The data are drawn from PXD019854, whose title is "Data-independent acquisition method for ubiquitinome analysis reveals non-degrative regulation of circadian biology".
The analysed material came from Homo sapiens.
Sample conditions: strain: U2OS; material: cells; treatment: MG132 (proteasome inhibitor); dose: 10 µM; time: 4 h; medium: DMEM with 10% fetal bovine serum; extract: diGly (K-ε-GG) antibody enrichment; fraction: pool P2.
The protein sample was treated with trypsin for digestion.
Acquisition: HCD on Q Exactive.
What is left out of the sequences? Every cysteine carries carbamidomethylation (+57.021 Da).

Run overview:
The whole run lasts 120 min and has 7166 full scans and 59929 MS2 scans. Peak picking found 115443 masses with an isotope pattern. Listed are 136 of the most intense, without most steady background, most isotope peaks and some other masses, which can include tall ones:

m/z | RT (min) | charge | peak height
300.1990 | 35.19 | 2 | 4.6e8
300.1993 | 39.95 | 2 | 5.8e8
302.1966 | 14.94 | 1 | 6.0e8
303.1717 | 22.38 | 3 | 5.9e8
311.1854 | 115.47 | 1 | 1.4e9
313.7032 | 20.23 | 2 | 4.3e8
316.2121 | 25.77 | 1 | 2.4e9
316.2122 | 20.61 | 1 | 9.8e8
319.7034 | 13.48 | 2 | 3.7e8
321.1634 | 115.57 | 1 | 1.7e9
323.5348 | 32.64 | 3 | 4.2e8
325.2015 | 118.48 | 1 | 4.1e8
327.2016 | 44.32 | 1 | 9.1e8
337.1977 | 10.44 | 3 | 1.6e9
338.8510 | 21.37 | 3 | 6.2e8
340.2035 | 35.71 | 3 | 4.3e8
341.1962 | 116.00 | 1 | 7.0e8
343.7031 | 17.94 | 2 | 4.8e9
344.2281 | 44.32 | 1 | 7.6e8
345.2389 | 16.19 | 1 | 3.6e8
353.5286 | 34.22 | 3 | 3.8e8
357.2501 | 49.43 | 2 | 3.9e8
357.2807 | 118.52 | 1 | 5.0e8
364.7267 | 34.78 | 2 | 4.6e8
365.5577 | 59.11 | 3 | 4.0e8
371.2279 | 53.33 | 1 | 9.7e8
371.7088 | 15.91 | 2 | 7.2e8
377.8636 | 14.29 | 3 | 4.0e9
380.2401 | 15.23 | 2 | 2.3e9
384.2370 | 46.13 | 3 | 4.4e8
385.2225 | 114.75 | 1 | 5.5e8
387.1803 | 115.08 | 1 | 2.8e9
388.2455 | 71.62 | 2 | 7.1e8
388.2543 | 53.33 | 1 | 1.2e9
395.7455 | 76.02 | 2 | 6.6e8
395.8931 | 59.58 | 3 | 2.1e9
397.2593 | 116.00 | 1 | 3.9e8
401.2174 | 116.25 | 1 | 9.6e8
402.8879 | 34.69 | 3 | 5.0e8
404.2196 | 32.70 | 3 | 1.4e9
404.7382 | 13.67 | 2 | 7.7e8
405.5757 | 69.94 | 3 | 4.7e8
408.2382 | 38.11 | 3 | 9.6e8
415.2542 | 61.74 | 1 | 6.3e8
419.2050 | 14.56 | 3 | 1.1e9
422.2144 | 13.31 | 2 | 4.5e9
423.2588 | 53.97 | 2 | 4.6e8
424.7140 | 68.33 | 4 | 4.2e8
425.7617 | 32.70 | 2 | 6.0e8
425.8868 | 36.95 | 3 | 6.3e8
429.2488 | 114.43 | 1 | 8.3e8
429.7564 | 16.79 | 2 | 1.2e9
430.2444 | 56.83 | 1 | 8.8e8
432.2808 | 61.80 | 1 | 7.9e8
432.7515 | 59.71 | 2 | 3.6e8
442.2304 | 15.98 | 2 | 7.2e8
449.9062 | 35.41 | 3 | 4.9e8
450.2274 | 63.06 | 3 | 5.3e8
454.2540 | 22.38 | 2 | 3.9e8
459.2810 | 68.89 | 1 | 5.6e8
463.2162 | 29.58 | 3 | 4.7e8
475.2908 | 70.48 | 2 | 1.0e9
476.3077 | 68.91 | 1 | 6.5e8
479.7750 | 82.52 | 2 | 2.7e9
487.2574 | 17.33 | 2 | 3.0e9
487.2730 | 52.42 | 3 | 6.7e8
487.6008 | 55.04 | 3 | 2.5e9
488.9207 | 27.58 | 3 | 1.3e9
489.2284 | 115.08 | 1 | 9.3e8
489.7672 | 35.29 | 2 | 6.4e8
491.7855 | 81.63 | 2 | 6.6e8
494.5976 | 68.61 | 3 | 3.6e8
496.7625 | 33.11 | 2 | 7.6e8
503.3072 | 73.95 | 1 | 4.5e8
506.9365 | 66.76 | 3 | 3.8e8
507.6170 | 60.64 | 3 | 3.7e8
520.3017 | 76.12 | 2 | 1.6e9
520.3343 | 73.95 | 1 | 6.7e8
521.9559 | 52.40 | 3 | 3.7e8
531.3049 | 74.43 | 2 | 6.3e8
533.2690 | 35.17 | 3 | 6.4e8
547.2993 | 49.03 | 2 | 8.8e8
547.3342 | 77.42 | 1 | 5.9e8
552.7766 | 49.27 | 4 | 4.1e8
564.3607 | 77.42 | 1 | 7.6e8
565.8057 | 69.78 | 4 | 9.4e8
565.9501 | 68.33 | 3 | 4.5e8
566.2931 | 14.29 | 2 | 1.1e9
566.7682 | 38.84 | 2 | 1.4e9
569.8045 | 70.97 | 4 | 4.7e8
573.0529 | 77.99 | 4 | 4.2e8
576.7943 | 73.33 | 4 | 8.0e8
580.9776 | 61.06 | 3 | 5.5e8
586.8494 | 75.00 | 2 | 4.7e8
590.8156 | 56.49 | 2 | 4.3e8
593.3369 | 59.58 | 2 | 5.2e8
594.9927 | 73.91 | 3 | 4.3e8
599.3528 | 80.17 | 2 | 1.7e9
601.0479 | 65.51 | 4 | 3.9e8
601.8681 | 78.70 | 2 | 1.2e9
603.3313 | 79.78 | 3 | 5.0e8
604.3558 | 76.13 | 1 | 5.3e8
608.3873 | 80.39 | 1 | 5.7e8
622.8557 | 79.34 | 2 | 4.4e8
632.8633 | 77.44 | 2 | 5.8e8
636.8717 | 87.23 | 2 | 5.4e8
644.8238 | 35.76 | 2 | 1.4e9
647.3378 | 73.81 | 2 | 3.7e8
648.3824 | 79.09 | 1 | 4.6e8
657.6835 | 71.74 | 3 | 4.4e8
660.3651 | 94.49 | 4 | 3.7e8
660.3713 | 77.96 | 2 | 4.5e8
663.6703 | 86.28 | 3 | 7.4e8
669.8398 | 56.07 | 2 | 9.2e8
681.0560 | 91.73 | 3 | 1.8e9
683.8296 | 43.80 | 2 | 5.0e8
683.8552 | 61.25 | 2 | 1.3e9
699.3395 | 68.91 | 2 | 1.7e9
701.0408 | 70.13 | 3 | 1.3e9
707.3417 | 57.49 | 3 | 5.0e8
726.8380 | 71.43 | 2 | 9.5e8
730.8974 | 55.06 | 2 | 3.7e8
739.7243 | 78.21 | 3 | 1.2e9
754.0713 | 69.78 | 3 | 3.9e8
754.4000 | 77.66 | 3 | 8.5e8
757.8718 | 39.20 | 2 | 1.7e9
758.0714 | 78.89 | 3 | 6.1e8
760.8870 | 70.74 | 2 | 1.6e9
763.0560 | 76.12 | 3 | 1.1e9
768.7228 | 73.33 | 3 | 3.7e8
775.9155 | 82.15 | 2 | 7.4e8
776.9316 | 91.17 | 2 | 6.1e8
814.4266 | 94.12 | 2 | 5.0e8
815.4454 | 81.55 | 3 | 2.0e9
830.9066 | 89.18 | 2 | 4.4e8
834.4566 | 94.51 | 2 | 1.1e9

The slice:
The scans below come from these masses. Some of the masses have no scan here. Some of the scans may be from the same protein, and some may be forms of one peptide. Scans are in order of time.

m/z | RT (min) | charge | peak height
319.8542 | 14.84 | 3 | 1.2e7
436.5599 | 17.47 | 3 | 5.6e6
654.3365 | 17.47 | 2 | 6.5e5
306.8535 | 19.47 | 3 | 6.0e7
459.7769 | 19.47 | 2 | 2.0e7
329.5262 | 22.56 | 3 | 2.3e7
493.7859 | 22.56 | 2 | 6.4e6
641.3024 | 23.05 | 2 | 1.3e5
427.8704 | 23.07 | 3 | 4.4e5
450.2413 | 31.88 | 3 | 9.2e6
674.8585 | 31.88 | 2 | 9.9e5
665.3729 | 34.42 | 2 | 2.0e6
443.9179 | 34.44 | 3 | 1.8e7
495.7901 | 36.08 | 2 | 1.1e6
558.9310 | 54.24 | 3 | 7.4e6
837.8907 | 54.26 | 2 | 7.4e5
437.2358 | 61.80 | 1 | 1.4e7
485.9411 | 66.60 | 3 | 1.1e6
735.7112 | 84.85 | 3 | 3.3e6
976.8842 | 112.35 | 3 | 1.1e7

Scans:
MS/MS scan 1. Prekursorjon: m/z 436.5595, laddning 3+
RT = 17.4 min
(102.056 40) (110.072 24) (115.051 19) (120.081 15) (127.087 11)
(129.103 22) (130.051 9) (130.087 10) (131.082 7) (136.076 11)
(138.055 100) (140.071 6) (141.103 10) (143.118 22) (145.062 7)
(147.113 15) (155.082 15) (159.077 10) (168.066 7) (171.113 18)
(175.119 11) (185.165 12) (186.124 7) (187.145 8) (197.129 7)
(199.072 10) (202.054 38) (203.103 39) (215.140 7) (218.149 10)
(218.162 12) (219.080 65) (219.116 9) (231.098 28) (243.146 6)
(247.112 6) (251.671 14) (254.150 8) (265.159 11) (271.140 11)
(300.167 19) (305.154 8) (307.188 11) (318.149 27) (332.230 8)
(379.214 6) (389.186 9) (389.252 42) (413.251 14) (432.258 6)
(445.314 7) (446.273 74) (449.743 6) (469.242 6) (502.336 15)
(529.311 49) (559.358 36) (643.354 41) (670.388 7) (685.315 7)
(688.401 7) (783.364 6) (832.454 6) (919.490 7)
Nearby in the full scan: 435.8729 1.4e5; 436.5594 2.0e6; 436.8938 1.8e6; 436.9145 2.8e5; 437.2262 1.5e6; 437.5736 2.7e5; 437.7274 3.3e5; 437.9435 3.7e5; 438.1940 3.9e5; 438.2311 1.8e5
Top candidate: AM(+15.99)VASGSELGK(+114.04)K
Estimated probability: 0.99
Close rivals: none in contention
Interpreted peaks: 147.113 y1 | 389.252 y2 | 446.273 y3 | 559.358 y4 | 688.401 y5 | 832.454 y7 | 919.490 y8 | 219.080 b2 | 318.149 b3 | 389.186 b4 | 129.103 y1-H2O | 130.087 y1-NH3 | 670.388 y5-H2O | 379.214 y6-H2O 2+ | 155.082 b2-CH4SO | 254.150 b3-CH4SO | 469.242 b6-CH4SO | 685.315 b8-CH4SO | 413.251 LGK(+114.04) internal | 102.056 immonium E

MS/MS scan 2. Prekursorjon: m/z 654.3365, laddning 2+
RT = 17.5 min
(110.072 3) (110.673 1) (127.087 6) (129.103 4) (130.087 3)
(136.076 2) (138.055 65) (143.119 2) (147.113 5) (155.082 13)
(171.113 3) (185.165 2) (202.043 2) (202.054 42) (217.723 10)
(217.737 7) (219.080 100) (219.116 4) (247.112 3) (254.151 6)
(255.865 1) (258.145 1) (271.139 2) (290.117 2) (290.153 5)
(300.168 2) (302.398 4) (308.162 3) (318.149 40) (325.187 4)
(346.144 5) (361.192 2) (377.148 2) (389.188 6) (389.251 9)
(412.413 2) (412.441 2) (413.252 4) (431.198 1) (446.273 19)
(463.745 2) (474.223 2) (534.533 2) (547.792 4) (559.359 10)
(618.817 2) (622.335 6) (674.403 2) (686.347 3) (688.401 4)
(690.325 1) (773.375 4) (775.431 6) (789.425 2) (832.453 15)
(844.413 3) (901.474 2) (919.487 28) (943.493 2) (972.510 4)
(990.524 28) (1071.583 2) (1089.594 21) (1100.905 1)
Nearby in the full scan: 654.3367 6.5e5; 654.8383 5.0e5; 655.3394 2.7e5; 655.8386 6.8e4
The same neutral mass as scan 1, at another charge and at about the same time. The peaks in common include scan 1's b4, y1, y2, y3, y4, y5, y7 and y8.
Top candidate: AM(+15.99)VASGSELGK(+114.04)K
Estimated probability: 0.99
Close rivals: none in contention
Interpreted peaks: 147.113 y1 | 389.251 y2 | 446.273 y3 | 559.359 y4 | 688.401 y5 | 775.431 y6 | 832.453 y7 | 919.487 y8 | 990.524 y9 | 1089.594 y10 | 618.817 y11 2+ | 219.080 b2 | 318.149 b3 | 389.188 b4 | 129.103 y1-H2O | 130.087 y1-NH3 | 901.474 y8-H2O | 972.510 y9-H2O | 1071.583 y10-H2O | 155.082 b2-CH4SO | 254.151 b3-CH4SO | 325.187 b4-CH4SO | 290.153 a3 | 361.192 a4 | 622.335 parent-CH4SO 2+ | 143.119 VA-CO internal | 171.113 VA internal | 219.116 M(+15.99)V-CO internal | 247.112 M(+15.99)V internal | 258.145 VAS internal | 300.168 GK(+114.04) internal | 413.252 LGK(+114.04) internal

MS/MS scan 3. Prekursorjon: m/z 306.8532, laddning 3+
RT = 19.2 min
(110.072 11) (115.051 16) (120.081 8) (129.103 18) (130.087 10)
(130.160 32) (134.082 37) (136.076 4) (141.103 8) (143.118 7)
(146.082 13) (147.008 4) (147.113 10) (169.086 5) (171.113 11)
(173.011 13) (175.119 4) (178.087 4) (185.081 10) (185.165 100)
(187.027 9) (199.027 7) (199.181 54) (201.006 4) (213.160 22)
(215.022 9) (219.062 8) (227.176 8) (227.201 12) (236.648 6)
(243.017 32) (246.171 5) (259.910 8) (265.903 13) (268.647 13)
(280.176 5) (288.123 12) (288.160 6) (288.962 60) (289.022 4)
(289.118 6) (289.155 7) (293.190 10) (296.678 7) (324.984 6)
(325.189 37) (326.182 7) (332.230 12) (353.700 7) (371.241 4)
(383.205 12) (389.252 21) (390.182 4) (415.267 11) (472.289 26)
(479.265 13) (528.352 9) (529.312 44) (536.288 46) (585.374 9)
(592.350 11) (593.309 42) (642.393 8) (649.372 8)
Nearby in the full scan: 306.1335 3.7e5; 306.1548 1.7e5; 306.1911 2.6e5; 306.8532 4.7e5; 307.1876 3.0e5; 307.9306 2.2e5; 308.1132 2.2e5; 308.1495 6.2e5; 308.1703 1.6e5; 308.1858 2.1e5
Top candidate: VLLGM(+15.99)K(+114.04)K
Estimated probability: 0.99
Close rivals: none in contention
Interpreted peaks: 147.113 y1 | 389.252 y2 | 536.288 y3 | 268.647 y3 2+ | 593.309 y4 | 353.700 y5 2+ | 213.160 b2 | 129.103 y1-H2O | 130.087 y1-NH3 | 371.241 y2-H2O | 472.289 y3-CH4SO | 236.648 y3-CH4SO 2+ | 529.312 y4-CH4SO | 642.393 y5-CH4SO | 185.165 a2

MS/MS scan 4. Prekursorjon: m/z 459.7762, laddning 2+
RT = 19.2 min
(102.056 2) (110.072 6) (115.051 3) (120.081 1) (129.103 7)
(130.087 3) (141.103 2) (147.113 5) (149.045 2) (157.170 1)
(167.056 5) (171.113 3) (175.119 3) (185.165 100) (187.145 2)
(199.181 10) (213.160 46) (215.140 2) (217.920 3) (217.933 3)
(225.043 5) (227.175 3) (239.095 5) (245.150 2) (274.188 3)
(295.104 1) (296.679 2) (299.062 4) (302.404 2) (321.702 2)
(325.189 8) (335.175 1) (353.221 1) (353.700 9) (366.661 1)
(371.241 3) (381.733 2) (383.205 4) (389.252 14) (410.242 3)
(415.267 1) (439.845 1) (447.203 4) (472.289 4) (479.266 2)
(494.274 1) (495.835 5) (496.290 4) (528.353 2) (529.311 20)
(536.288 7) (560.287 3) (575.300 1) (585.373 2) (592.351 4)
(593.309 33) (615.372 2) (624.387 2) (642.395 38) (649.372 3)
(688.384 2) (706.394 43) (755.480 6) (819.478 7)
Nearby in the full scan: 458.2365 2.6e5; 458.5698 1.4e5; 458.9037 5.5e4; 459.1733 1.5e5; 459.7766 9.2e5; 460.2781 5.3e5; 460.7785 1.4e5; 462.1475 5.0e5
The same neutral mass as scan 3, at another charge and at about the same time. Shared peaks include that scan's b2, y1, y2, y3, y4 and y5 2+.
Top candidate: VLLGM(+15.99)K(+114.04)K
Estimated probability: 0.99
Close rivals: none in contention
Interpreted peaks: 147.113 y1 | 389.252 y2 | 536.288 y3 | 593.309 y4 | 706.394 y5 | 353.700 y5 2+ | 819.478 y6 | 410.242 y6 2+ | 213.160 b2 | 129.103 y1-H2O | 130.087 y1-NH3 | 371.241 y2-H2O | 472.289 y3-CH4SO | 529.311 y4-CH4SO | 575.300 y4-H2O | 642.395 y5-CH4SO | 321.702 y5-CH4SO 2+ | 755.480 y6-CH4SO | 185.165 a2 | 171.113 LG internal | 199.181 LL-CO internal | 227.175 LL internal | 447.203 GM(+15.99)K(+114.04) internal | 560.287 LGM(+15.99)K(+114.04) internal

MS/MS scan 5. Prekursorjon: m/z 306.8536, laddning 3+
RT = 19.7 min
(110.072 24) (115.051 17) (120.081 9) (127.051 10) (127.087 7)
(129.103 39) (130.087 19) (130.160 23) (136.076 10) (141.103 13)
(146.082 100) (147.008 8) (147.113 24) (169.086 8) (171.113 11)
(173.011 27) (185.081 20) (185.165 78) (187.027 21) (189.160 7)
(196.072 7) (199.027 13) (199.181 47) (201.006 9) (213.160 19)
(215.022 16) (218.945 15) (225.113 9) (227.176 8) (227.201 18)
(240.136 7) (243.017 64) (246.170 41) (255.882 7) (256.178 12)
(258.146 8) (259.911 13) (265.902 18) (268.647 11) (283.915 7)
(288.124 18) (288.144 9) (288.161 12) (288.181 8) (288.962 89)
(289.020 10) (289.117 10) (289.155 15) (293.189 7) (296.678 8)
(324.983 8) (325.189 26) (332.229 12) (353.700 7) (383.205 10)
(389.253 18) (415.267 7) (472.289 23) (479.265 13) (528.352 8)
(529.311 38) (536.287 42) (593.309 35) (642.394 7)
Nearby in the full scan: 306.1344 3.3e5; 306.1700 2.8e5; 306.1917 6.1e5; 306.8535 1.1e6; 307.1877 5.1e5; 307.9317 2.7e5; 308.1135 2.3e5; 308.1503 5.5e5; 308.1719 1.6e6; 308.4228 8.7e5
The same neutral mass as scan 4, in a different charge state and at about the same time. The peaks in common include scan 4's b2, y1, y2, y3, y4 and y5 2+.
Top candidate: VLLGM(+15.99)K(+114.04)K
Estimated probability: 0.99
Close rivals: none in contention
Interpreted peaks: 147.113 y1 | 389.253 y2 | 536.287 y3 | 268.647 y3 2+ | 593.309 y4 | 353.700 y5 2+ | 213.160 b2 | 129.103 y1-H2O | 130.087 y1-NH3 | 472.289 y3-CH4SO | 529.311 y4-CH4SO | 642.394 y5-CH4SO | 185.165 a2

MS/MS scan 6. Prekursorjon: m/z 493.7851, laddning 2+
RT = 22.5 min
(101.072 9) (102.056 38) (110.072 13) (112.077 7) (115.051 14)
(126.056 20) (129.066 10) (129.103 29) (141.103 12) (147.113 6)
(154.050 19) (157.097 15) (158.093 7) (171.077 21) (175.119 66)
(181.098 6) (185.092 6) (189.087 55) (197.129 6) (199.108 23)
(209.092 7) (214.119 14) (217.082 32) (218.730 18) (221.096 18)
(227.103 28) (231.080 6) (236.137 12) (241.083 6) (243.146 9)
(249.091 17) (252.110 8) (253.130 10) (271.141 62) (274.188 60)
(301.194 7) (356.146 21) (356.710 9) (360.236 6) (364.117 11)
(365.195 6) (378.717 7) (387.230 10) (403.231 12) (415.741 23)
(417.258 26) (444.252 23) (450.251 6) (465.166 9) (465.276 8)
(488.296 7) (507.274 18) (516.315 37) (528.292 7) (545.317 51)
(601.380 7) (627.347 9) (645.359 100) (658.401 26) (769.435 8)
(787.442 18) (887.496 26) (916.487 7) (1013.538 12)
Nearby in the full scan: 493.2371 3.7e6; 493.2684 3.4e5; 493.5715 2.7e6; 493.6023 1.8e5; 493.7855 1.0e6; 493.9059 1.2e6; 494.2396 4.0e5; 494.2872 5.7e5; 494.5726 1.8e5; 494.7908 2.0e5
Top candidate: VK(+114.04)ELEVR
Estimated probability: 0.99
Close rivals: none in contention
Interpreted peaks: 175.119 y1 | 274.188 y2 | 403.231 y3 | 516.315 y4 | 645.359 y5 | 887.496 y6 | 444.252 y6 2+ | 158.093 y1-NH3 | 627.347 y5-H2O | 102.056 immonium E

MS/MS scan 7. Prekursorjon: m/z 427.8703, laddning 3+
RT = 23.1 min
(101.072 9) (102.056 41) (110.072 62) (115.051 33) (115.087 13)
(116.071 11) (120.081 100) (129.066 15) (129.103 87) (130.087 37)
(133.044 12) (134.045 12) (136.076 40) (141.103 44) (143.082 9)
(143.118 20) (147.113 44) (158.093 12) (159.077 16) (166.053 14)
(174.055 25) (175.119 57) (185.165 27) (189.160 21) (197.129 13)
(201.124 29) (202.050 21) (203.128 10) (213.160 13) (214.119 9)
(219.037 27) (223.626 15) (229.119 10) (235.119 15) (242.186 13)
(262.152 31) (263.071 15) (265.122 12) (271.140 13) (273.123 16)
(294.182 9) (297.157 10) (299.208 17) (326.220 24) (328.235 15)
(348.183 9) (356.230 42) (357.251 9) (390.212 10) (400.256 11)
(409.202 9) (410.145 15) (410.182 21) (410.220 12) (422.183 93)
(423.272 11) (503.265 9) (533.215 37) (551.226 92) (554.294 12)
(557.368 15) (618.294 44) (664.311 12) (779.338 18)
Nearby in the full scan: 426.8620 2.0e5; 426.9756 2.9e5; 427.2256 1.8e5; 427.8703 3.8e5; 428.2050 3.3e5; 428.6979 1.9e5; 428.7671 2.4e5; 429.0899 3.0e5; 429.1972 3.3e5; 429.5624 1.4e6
Top candidate: K(+114.04)LM(+15.99)DLECSR
Estimated probability: 0.99
Close rivals: none in contention
Interpreted peaks: 175.119 y1 | 262.152 y2 | 422.183 y3 | 551.226 y4 | 664.311 y5 | 779.338 y6 | 356.230 b2 | 503.265 b3 | 618.294 b4 | 158.093 y1-NH3 | 533.215 y4-H2O | 554.294 b4-CH4SO | 328.235 a2 | 102.056 immonium E | 133.044 immonium C(cam)

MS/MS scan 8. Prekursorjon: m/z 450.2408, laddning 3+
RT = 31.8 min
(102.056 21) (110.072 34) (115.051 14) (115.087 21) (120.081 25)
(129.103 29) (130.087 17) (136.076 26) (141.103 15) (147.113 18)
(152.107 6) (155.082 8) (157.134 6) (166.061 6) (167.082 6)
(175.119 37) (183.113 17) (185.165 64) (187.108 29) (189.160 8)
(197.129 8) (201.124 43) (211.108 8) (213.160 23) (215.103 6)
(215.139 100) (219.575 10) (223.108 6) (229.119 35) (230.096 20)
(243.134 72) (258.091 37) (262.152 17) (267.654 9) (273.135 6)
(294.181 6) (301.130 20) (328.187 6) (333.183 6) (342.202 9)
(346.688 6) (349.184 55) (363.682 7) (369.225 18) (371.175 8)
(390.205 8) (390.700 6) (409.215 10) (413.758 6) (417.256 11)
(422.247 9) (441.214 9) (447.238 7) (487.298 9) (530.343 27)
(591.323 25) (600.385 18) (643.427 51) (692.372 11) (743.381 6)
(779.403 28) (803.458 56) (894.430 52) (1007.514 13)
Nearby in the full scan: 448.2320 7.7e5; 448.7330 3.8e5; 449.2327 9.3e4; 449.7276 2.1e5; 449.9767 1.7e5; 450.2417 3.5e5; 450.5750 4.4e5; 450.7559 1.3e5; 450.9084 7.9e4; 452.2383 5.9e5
Top candidate: LEVLDSTK(+114.04)SSR
Estimated probability: 0.99
Close rivals: none in contention
Interpreted peaks: 175.119 y1 | 262.152 y2 | 349.184 y3 | 591.323 y4 | 692.372 y5 | 346.688 y5 2+ | 779.403 y6 | 390.205 y6 2+ | 894.430 y7 | 1007.514 y8 | 243.134 b2 | 342.202 b3 | 215.139 a2 | 328.187 VLD internal | 102.056 immonium E

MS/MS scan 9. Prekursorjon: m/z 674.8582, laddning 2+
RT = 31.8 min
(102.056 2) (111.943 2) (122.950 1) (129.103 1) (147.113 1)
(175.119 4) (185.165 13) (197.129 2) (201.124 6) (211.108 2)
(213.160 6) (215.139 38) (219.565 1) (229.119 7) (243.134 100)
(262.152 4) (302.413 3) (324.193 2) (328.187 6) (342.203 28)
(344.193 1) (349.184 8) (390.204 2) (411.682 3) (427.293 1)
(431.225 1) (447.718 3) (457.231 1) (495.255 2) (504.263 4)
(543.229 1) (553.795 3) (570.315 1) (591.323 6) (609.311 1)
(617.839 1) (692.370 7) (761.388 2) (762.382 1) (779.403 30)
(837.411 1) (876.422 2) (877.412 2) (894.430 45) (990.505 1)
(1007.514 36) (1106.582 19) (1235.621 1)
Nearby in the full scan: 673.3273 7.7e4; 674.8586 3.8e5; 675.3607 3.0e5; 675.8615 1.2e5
Same neutral mass as scan 8, in a different charge state and at about the same time. Shared peaks include that scan's y2, y3, y4, y5, y6, y6 2+, y7 and y8.
Top candidate: LEVLDSTK(+114.04)SSR
Estimated probability: 0.99
Close rivals: none in contention
Interpreted peaks: 175.119 y1 | 262.152 y2 | 349.184 y3 | 591.323 y4 | 692.370 y5 | 779.403 y6 | 390.204 y6 2+ | 894.430 y7 | 447.718 y7 2+ | 1007.514 y8 | 504.263 y8 2+ | 1106.582 y9 | 553.795 y9 2+ | 1235.621 y10 | 243.134 b2 | 342.203 b3 | 570.315 b5 | 761.388 y6-H2O | 762.382 y6-NH3 | 876.422 y7-H2O | 495.255 y8-H2O 2+ | 609.311 y10-H2O 2+ | 324.193 b3-H2O | 215.139 a2 | 185.165 VL-CO internal | 201.124 EV-CO internal | 211.108 EV-H2O internal | 213.160 VL internal | 229.119 EV internal | 328.187 VLD internal | 344.193 TK(+114.04) internal | 431.225 STK(+114.04) internal | 457.231 EVLD internal | 102.056 immonium E

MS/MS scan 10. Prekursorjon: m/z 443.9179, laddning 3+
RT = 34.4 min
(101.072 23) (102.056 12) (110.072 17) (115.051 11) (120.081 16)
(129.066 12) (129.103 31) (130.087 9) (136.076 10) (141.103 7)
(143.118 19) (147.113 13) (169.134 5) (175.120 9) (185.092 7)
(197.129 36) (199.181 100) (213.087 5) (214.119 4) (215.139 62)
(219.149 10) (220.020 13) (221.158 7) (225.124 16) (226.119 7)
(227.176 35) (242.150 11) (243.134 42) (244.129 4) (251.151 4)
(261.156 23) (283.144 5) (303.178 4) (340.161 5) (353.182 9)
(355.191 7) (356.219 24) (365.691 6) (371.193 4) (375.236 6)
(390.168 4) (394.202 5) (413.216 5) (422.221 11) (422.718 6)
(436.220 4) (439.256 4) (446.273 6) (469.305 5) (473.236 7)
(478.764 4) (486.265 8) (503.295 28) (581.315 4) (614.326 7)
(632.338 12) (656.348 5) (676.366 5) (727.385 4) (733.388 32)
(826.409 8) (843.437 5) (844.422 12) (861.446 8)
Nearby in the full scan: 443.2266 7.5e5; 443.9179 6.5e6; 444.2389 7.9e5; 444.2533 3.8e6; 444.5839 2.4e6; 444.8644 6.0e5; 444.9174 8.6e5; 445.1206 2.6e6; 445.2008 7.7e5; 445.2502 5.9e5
Top candidate: LLEIQTEK(+114.04)NK
Estimated probability: 0.99
Close rivals: none in contention
Interpreted peaks: 147.113 y1 | 261.156 y2 | 503.295 y3 | 632.338 y4 | 733.388 y5 | 861.446 y6 | 227.176 b2 | 356.219 b3 | 469.305 b4 | 129.103 y1-H2O | 130.087 y1-NH3 | 244.129 y2-NH3 | 486.265 y3-NH3 | 614.326 y4-H2O | 843.437 y6-H2O | 844.422 y6-NH3 | 422.221 y6-H2O 2+ | 478.764 y7-H2O 2+ | 199.181 a2 | 215.139 LE-CO internal | 225.124 LE-H2O internal | 242.150 IQ internal | 243.134 LE internal | 353.182 EIQ-H2O internal | 371.193 EIQ internal | 473.236 TEK(+114.04) internal | 101.072 immonium Q | 102.056 immonium E

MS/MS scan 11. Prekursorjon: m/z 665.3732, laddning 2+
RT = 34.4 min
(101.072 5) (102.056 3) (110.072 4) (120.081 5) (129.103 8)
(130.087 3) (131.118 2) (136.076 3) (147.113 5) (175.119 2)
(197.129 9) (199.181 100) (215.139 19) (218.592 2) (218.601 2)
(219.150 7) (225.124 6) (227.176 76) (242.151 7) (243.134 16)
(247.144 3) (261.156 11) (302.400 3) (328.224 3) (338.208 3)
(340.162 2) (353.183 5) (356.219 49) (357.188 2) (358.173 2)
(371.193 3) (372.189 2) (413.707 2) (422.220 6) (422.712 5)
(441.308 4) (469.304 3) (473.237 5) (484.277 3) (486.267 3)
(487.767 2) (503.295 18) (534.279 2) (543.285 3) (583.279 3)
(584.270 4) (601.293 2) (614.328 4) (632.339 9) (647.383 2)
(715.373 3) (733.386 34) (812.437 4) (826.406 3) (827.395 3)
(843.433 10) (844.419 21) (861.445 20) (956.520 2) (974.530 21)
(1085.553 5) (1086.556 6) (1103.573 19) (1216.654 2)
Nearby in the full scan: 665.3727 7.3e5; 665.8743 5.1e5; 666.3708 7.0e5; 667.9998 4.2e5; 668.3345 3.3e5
The same neutral mass as scan 10, in a different charge state and at about the same time. Shared peaks include scan 10's b3, b4, y1, y2, y3, y4, y5 and y6.
Top candidate: LLEIQTEK(+114.04)NK
Estimated probability: 0.99
Close rivals: none in contention
Interpreted peaks: 147.113 y1 | 261.156 y2 | 503.295 y3 | 632.339 y4 | 733.386 y5 | 861.445 y6 | 974.530 y7 | 487.767 y7 2+ | 1103.573 y8 | 1216.654 y9 | 227.176 b2 | 356.219 b3 | 469.304 b4 | 129.103 y1-H2O | 130.087 y1-NH3 | 486.267 y3-NH3 | 614.328 y4-H2O | 715.373 y5-H2O | 843.433 y6-H2O | 844.419 y6-NH3 | 422.220 y6-H2O 2+ | 422.712 y6-NH3 2+ | 956.520 y7-H2O | 1085.553 y8-H2O | 543.285 y8-H2O 2+ | 338.208 b3-H2O | 199.181 a2 | 328.224 a3 | 441.308 a4 | 215.139 LE-CO internal | 225.124 LE-H2O internal | 242.151 IQ internal | 243.134 LE internal | 353.183 EIQ-H2O internal | 357.188 K(+114.04)N internal | 371.193 EIQ internal | 372.189 EK(+114.04) internal | 473.237 TEK(+114.04) internal | 484.277 LEIQ internal | 601.293 QTEK(+114.04) internal | 101.072 immonium Q | 102.056 immonium E | 1086.556 y8-H2O M+1

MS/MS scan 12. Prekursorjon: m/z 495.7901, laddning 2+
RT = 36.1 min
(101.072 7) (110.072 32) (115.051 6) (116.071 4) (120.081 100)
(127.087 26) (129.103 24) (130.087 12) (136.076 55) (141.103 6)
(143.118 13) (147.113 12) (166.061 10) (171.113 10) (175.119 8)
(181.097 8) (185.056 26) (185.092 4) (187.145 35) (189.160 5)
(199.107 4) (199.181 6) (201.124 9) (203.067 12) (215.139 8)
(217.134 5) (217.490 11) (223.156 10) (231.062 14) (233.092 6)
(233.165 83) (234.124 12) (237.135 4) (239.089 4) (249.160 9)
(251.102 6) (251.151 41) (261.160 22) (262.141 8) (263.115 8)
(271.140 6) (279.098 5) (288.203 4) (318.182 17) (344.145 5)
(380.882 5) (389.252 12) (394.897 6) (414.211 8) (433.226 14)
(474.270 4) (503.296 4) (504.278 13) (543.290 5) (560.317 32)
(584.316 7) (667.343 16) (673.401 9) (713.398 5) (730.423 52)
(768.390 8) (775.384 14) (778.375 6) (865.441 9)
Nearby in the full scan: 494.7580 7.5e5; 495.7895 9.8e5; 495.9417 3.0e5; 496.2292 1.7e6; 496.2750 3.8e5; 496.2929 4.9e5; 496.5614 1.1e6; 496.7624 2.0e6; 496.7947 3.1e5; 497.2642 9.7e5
Top candidate: FLK(+114.04)GLGNK
Estimated probability: 0.75
Close rivals: other 0.25
Interpreted peaks: 147.113 y1 | 261.160 b2 | 503.296 b3 | 560.317 b4 | 673.401 b5 | 730.423 b6 | 129.103 y1-H2O | 130.087 y1-NH3 | 543.290 b4-NH3 | 713.398 b6-NH3 | 233.165 a2 | 120.081 immonium F

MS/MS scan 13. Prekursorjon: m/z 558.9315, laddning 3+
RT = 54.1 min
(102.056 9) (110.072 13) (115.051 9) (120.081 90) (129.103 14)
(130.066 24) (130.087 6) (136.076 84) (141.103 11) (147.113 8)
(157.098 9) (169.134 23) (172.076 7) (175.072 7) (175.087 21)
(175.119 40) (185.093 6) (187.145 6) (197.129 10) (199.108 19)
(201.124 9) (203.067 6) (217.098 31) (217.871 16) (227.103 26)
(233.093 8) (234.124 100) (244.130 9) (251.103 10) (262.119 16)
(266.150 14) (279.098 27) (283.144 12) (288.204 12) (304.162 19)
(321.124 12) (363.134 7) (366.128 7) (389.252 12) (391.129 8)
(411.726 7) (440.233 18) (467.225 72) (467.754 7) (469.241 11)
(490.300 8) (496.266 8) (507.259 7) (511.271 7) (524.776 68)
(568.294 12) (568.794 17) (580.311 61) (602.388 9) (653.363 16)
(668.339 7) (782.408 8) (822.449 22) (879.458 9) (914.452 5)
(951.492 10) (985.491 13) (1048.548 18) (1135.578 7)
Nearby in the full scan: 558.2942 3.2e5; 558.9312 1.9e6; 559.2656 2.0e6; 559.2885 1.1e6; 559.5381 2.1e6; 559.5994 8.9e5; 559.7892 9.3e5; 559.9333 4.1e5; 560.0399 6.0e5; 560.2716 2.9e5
Top candidate: NFYDSPEK(+114.04)IYER
Estimated probability: 0.99
Close rivals: none in contention
Interpreted peaks: 175.119 y1 | 304.162 y2 | 467.225 y3 | 580.311 y4 | 822.449 y5 | 411.726 y5 2+ | 951.492 y6 | 1048.548 y7 | 524.776 y7 2+ | 1135.578 y8 | 568.294 y8 2+ | 262.119 b2 | 234.124 a2 | 157.098 SP-CO internal | 175.072 DS-CO internal | 185.093 SP internal | 199.108 PE-CO internal | 203.067 DS internal | 227.103 PE internal | 251.103 YD-CO internal | 279.098 YD internal | 366.128 YDS internal | 469.241 PEK(+114.04) internal | 102.056 immonium E | 120.081 immonium F | 136.076 immonium Y

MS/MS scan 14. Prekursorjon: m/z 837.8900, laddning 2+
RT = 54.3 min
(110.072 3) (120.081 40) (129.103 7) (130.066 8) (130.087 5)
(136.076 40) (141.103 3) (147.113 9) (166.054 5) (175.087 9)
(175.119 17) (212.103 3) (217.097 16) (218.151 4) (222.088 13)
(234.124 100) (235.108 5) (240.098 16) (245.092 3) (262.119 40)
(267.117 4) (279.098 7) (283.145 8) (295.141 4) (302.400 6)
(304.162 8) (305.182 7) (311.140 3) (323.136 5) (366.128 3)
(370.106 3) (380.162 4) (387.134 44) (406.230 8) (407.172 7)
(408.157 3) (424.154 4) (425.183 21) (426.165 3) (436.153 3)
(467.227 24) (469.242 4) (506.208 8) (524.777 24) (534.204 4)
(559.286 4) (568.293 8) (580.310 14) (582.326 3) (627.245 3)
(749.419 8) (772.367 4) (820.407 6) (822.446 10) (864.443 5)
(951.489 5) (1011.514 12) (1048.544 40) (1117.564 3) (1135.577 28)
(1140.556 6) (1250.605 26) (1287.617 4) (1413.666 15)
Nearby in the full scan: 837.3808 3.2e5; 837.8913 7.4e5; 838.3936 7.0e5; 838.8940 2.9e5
Same neutral mass as scan 13, in a different charge state and at about the same time. Recurring here: that scan's y3, y4, y5, y6, y7, y7 2+, y8 and y8 2+.
Top candidate: NFYDSPEK(+114.04)IYER
Estimated probability: 0.99
Close rivals: none in contention
Interpreted peaks: 175.119 y1 | 304.162 y2 | 467.227 y3 | 580.310 y4 | 822.446 y5 | 951.489 y6 | 1048.544 y7 | 524.777 y7 2+ | 1135.577 y8 | 568.293 y8 2+ | 1250.605 y9 | 1413.666 y10 | 262.119 b2 | 425.183 b3 | 627.245 b5 | 1117.564 y8-H2O | 559.286 y8-H2O 2+ | 245.092 b2-NH3 | 407.172 b3-H2O | 408.157 b3-NH3 | 234.124 a2 | 279.098 YD internal | 283.145 FY-CO internal | 311.140 FY internal | 366.128 YDS internal | 426.165 FYD internal | 469.242 PEK(+114.04) internal | 582.326 PEK(+114.04)I internal | 120.081 immonium F | 136.076 immonium Y

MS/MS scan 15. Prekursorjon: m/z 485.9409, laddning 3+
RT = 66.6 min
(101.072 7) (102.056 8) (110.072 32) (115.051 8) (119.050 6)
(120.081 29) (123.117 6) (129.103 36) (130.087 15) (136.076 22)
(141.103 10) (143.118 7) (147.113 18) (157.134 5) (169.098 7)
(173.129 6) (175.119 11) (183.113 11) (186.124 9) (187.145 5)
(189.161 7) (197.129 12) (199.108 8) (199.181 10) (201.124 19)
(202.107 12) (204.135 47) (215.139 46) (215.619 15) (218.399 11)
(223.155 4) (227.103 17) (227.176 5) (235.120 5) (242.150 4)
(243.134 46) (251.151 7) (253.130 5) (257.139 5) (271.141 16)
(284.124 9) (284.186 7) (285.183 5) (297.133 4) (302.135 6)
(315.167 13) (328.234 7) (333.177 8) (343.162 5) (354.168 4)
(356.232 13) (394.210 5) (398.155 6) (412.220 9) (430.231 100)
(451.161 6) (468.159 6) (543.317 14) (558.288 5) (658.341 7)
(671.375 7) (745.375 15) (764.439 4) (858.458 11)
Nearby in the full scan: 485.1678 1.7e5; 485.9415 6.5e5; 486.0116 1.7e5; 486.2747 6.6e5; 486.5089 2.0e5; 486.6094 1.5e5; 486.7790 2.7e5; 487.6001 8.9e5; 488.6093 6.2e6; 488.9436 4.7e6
Top candidate: IEIK(+114.04)LSDIPEGK
Estimated probability: 0.99
Close rivals: none in contention
Interpreted peaks: 147.113 y1 | 204.135 y2 | 333.177 y3 | 430.231 y4 | 215.619 y4 2+ | 543.317 y5 | 658.341 y6 | 745.375 y7 | 858.458 y8 | 243.134 b2 | 129.103 y1-H2O | 130.087 y1-NH3 | 186.124 y2-H2O | 315.167 y3-H2O | 412.220 y4-H2O | 215.139 a2 | 173.129 LS-CO internal | 183.113 LS-H2O internal | 199.108 PE-CO internal | 201.124 LS internal | 227.103 PE internal | 284.124 PEG internal | 328.234 IK(+114.04)-CO internal | 356.232 IK(+114.04) internal | 558.288 K(+114.04)LSD internal | 102.056 immonium E

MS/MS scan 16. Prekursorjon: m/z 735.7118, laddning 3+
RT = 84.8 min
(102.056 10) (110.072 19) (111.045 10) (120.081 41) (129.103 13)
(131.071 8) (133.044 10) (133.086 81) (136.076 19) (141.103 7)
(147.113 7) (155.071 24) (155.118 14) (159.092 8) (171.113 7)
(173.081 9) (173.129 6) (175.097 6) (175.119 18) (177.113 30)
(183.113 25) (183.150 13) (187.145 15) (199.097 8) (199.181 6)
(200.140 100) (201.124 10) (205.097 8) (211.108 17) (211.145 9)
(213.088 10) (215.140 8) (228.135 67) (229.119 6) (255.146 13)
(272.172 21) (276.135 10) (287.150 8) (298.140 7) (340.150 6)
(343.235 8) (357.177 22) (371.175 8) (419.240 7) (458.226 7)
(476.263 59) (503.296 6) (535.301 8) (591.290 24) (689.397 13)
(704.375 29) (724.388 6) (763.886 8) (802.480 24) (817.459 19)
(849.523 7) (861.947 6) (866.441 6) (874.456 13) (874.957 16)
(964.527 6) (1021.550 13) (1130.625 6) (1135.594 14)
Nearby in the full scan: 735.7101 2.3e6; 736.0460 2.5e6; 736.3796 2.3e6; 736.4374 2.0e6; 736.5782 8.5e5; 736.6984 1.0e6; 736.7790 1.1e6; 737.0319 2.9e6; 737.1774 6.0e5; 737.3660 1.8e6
Top candidate: NLETPLCK(+114.04)NGFLLDGFPR
Estimated probability: 0.99
Close rivals: none in contention
Interpreted peaks: 175.119 y1 | 272.172 y2 | 419.240 y3 | 476.263 y4 | 591.290 y5 | 704.375 y6 | 817.459 y7 | 964.527 y8 | 1021.550 y9 | 1135.594 y10 | 874.456 y14 2+ | 228.135 b2 | 357.177 b3 | 458.226 b4 | 255.146 y2-NH3 | 211.108 b2-NH3 | 340.150 b3-NH3 | 200.140 a2 | 183.150 PL-CO internal | 201.124 LD-CO internal | 205.097 GF internal | 211.145 PL internal | 229.119 LD internal | 371.175 PLC internal | 102.056 immonium E | 120.081 immonium F | 133.044 immonium C(cam) | 874.957 y14 2+ M+1
Likely co-fragmented peptide: LNLDNVISVSIGAR (2+, m/z 735.92): 503.296 y5 | 689.397 y7 | 802.480 y8 | 1130.625 y11

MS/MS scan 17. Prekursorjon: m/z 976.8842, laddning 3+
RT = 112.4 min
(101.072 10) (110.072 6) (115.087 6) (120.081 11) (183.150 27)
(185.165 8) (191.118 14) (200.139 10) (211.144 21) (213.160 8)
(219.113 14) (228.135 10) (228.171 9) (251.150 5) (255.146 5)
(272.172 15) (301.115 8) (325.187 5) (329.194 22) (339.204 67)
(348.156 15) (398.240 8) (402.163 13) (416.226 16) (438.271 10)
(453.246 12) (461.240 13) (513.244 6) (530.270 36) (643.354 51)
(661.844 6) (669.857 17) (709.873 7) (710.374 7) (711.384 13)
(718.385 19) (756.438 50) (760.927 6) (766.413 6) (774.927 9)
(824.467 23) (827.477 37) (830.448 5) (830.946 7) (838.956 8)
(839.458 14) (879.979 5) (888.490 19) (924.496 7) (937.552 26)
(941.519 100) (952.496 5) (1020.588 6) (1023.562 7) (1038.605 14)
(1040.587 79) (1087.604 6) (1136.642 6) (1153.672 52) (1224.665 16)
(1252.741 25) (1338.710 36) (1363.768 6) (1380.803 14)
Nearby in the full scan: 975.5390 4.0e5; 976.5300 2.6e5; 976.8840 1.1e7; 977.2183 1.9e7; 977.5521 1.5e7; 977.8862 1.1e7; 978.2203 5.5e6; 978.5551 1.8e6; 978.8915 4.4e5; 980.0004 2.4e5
Top candidate: AFEIIHLLTGENPLQVLVNAIINSGPR
Estimated probability: 0.99
Close rivals: none in contention
Interpreted peaks: 272.172 y2 | 329.194 y3 | 416.226 y4 | 530.270 y5 | 643.354 y6 | 756.438 y7 | 827.477 y8 | 941.519 y9 | 1040.587 y10 | 1153.672 y11 | 1252.741 y12 | 1380.803 y13 | 219.113 b2 | 348.156 b3 | 461.240 b4 | 711.384 b6 | 824.467 b7 | 937.552 b8 | 1038.605 b9 | 1224.665 b11 | 1338.710 b12 | 669.857 b12 2+ | 718.385 b13 2+ | 774.927 b14 2+ | 838.956 b15 2+ | 888.490 b16 2+ | 255.146 y2-NH3 | 513.244 y5-NH3 | 924.496 y9-NH3 | 1023.562 y10-NH3 | 1136.642 y11-NH3 | 1363.768 y13-NH3 | 1020.588 b9-H2O | 709.873 b13-NH3 2+ | 766.413 b14-NH3 2+ | 830.448 b15-NH3 2+ | 879.979 b16-NH3 2+ | 191.118 a2 | 183.150 PL-CO internal | 185.165 VL-CO internal | 200.139 QV-CO internal | 211.144 PL internal | 213.160 VL internal | 228.135 QV internal | 251.150 IH internal | 301.115 GEN internal | 325.187 NPL internal | 339.204 PLQ internal | 398.240 LVNA internal | 402.163 TGEN internal | 438.271 PLQV internal | 453.246 NPLQ internal | 101.072 immonium Q | 110.072 immonium H | 120.081 immonium F | 710.374 b13-NH3 2+ M+1 | 830.946 b15-NH3 2+ M+1 | 839.458 b15 2+ M+1

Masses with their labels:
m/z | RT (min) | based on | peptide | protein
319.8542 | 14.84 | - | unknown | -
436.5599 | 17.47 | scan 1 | AM(+15.99)VASGSELGK(+114.04)K | AK2
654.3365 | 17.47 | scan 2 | AM(+15.99)VASGSELGK(+114.04)K | AK2
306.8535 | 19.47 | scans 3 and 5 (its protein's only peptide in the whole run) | VLLGM(+15.99)K(+114.04)K | NUDT1 (rests on one peptide)
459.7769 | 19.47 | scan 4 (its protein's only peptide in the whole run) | VLLGM(+15.99)K(+114.04)K | NUDT1 (rests on one peptide)
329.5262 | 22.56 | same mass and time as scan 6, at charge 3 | VK(+114.04)ELEVR | NDUFB5 (or a close relative)
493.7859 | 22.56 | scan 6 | VK(+114.04)ELEVR | NDUFB5 (or a close relative)
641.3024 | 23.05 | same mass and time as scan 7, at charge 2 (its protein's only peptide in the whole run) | K(+114.04)LM(+15.99)DLECSR | EXOC3 (rests on one peptide)
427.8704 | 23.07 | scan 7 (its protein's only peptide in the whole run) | K(+114.04)LM(+15.99)DLECSR | EXOC3 (rests on one peptide)
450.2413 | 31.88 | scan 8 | LEVLDSTK(+114.04)SSR | UQCRFS1P1 (or a close relative)
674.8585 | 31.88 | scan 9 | LEVLDSTK(+114.04)SSR | UQCRFS1P1 (or a close relative)
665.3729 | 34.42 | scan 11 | LLEIQTEK(+114.04)NK | CENPH
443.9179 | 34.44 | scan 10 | LLEIQTEK(+114.04)NK | CENPH
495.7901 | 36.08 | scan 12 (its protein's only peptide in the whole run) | FLK(+114.04)GLGNK (uncertain) | DENND2A, if the peptide is right (rests on one peptide)
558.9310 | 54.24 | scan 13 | NFYDSPEK(+114.04)IYER | NDUFB5
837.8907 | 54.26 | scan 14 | NFYDSPEK(+114.04)IYER | NDUFB5
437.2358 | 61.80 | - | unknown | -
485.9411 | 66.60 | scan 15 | IEIK(+114.04)LSDIPEGK | UQCRFS1P1 (or a close relative)
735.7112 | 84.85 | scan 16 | NLETPLCK(+114.04)NGFLLDGFPR | AK2
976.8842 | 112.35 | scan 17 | AFEIIHLLTGENPLQVLVNAIINSGPR | RPS5

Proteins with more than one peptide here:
- Scans 1, 2 and 16: 2 peptides of Adenylate kinase 2, mitochondrial (AK2, P54819). These scans cover residues 52-63 and 86-103 of its 239 residues.
- Scans 6, 13 and 14: 2 peptides of NADH dehydrogenase [ubiquinone] 1 beta subcomplex subunit 5, mitochondrial (NDUFB5, O43674). These scans cover residues 124-135 and 151-157 of its 189 residues. 1 of the peptides could also come from a close relative.
- Scans 8, 9 and 15: 2 peptides of Putative cytochrome b-c1 complex subunit Rieske-like protein 1 (UQCRFS1P1, P0C7P4). These scans cover residues 103-113 and 161-172 of its 283 residues. Each could also come from a close relative.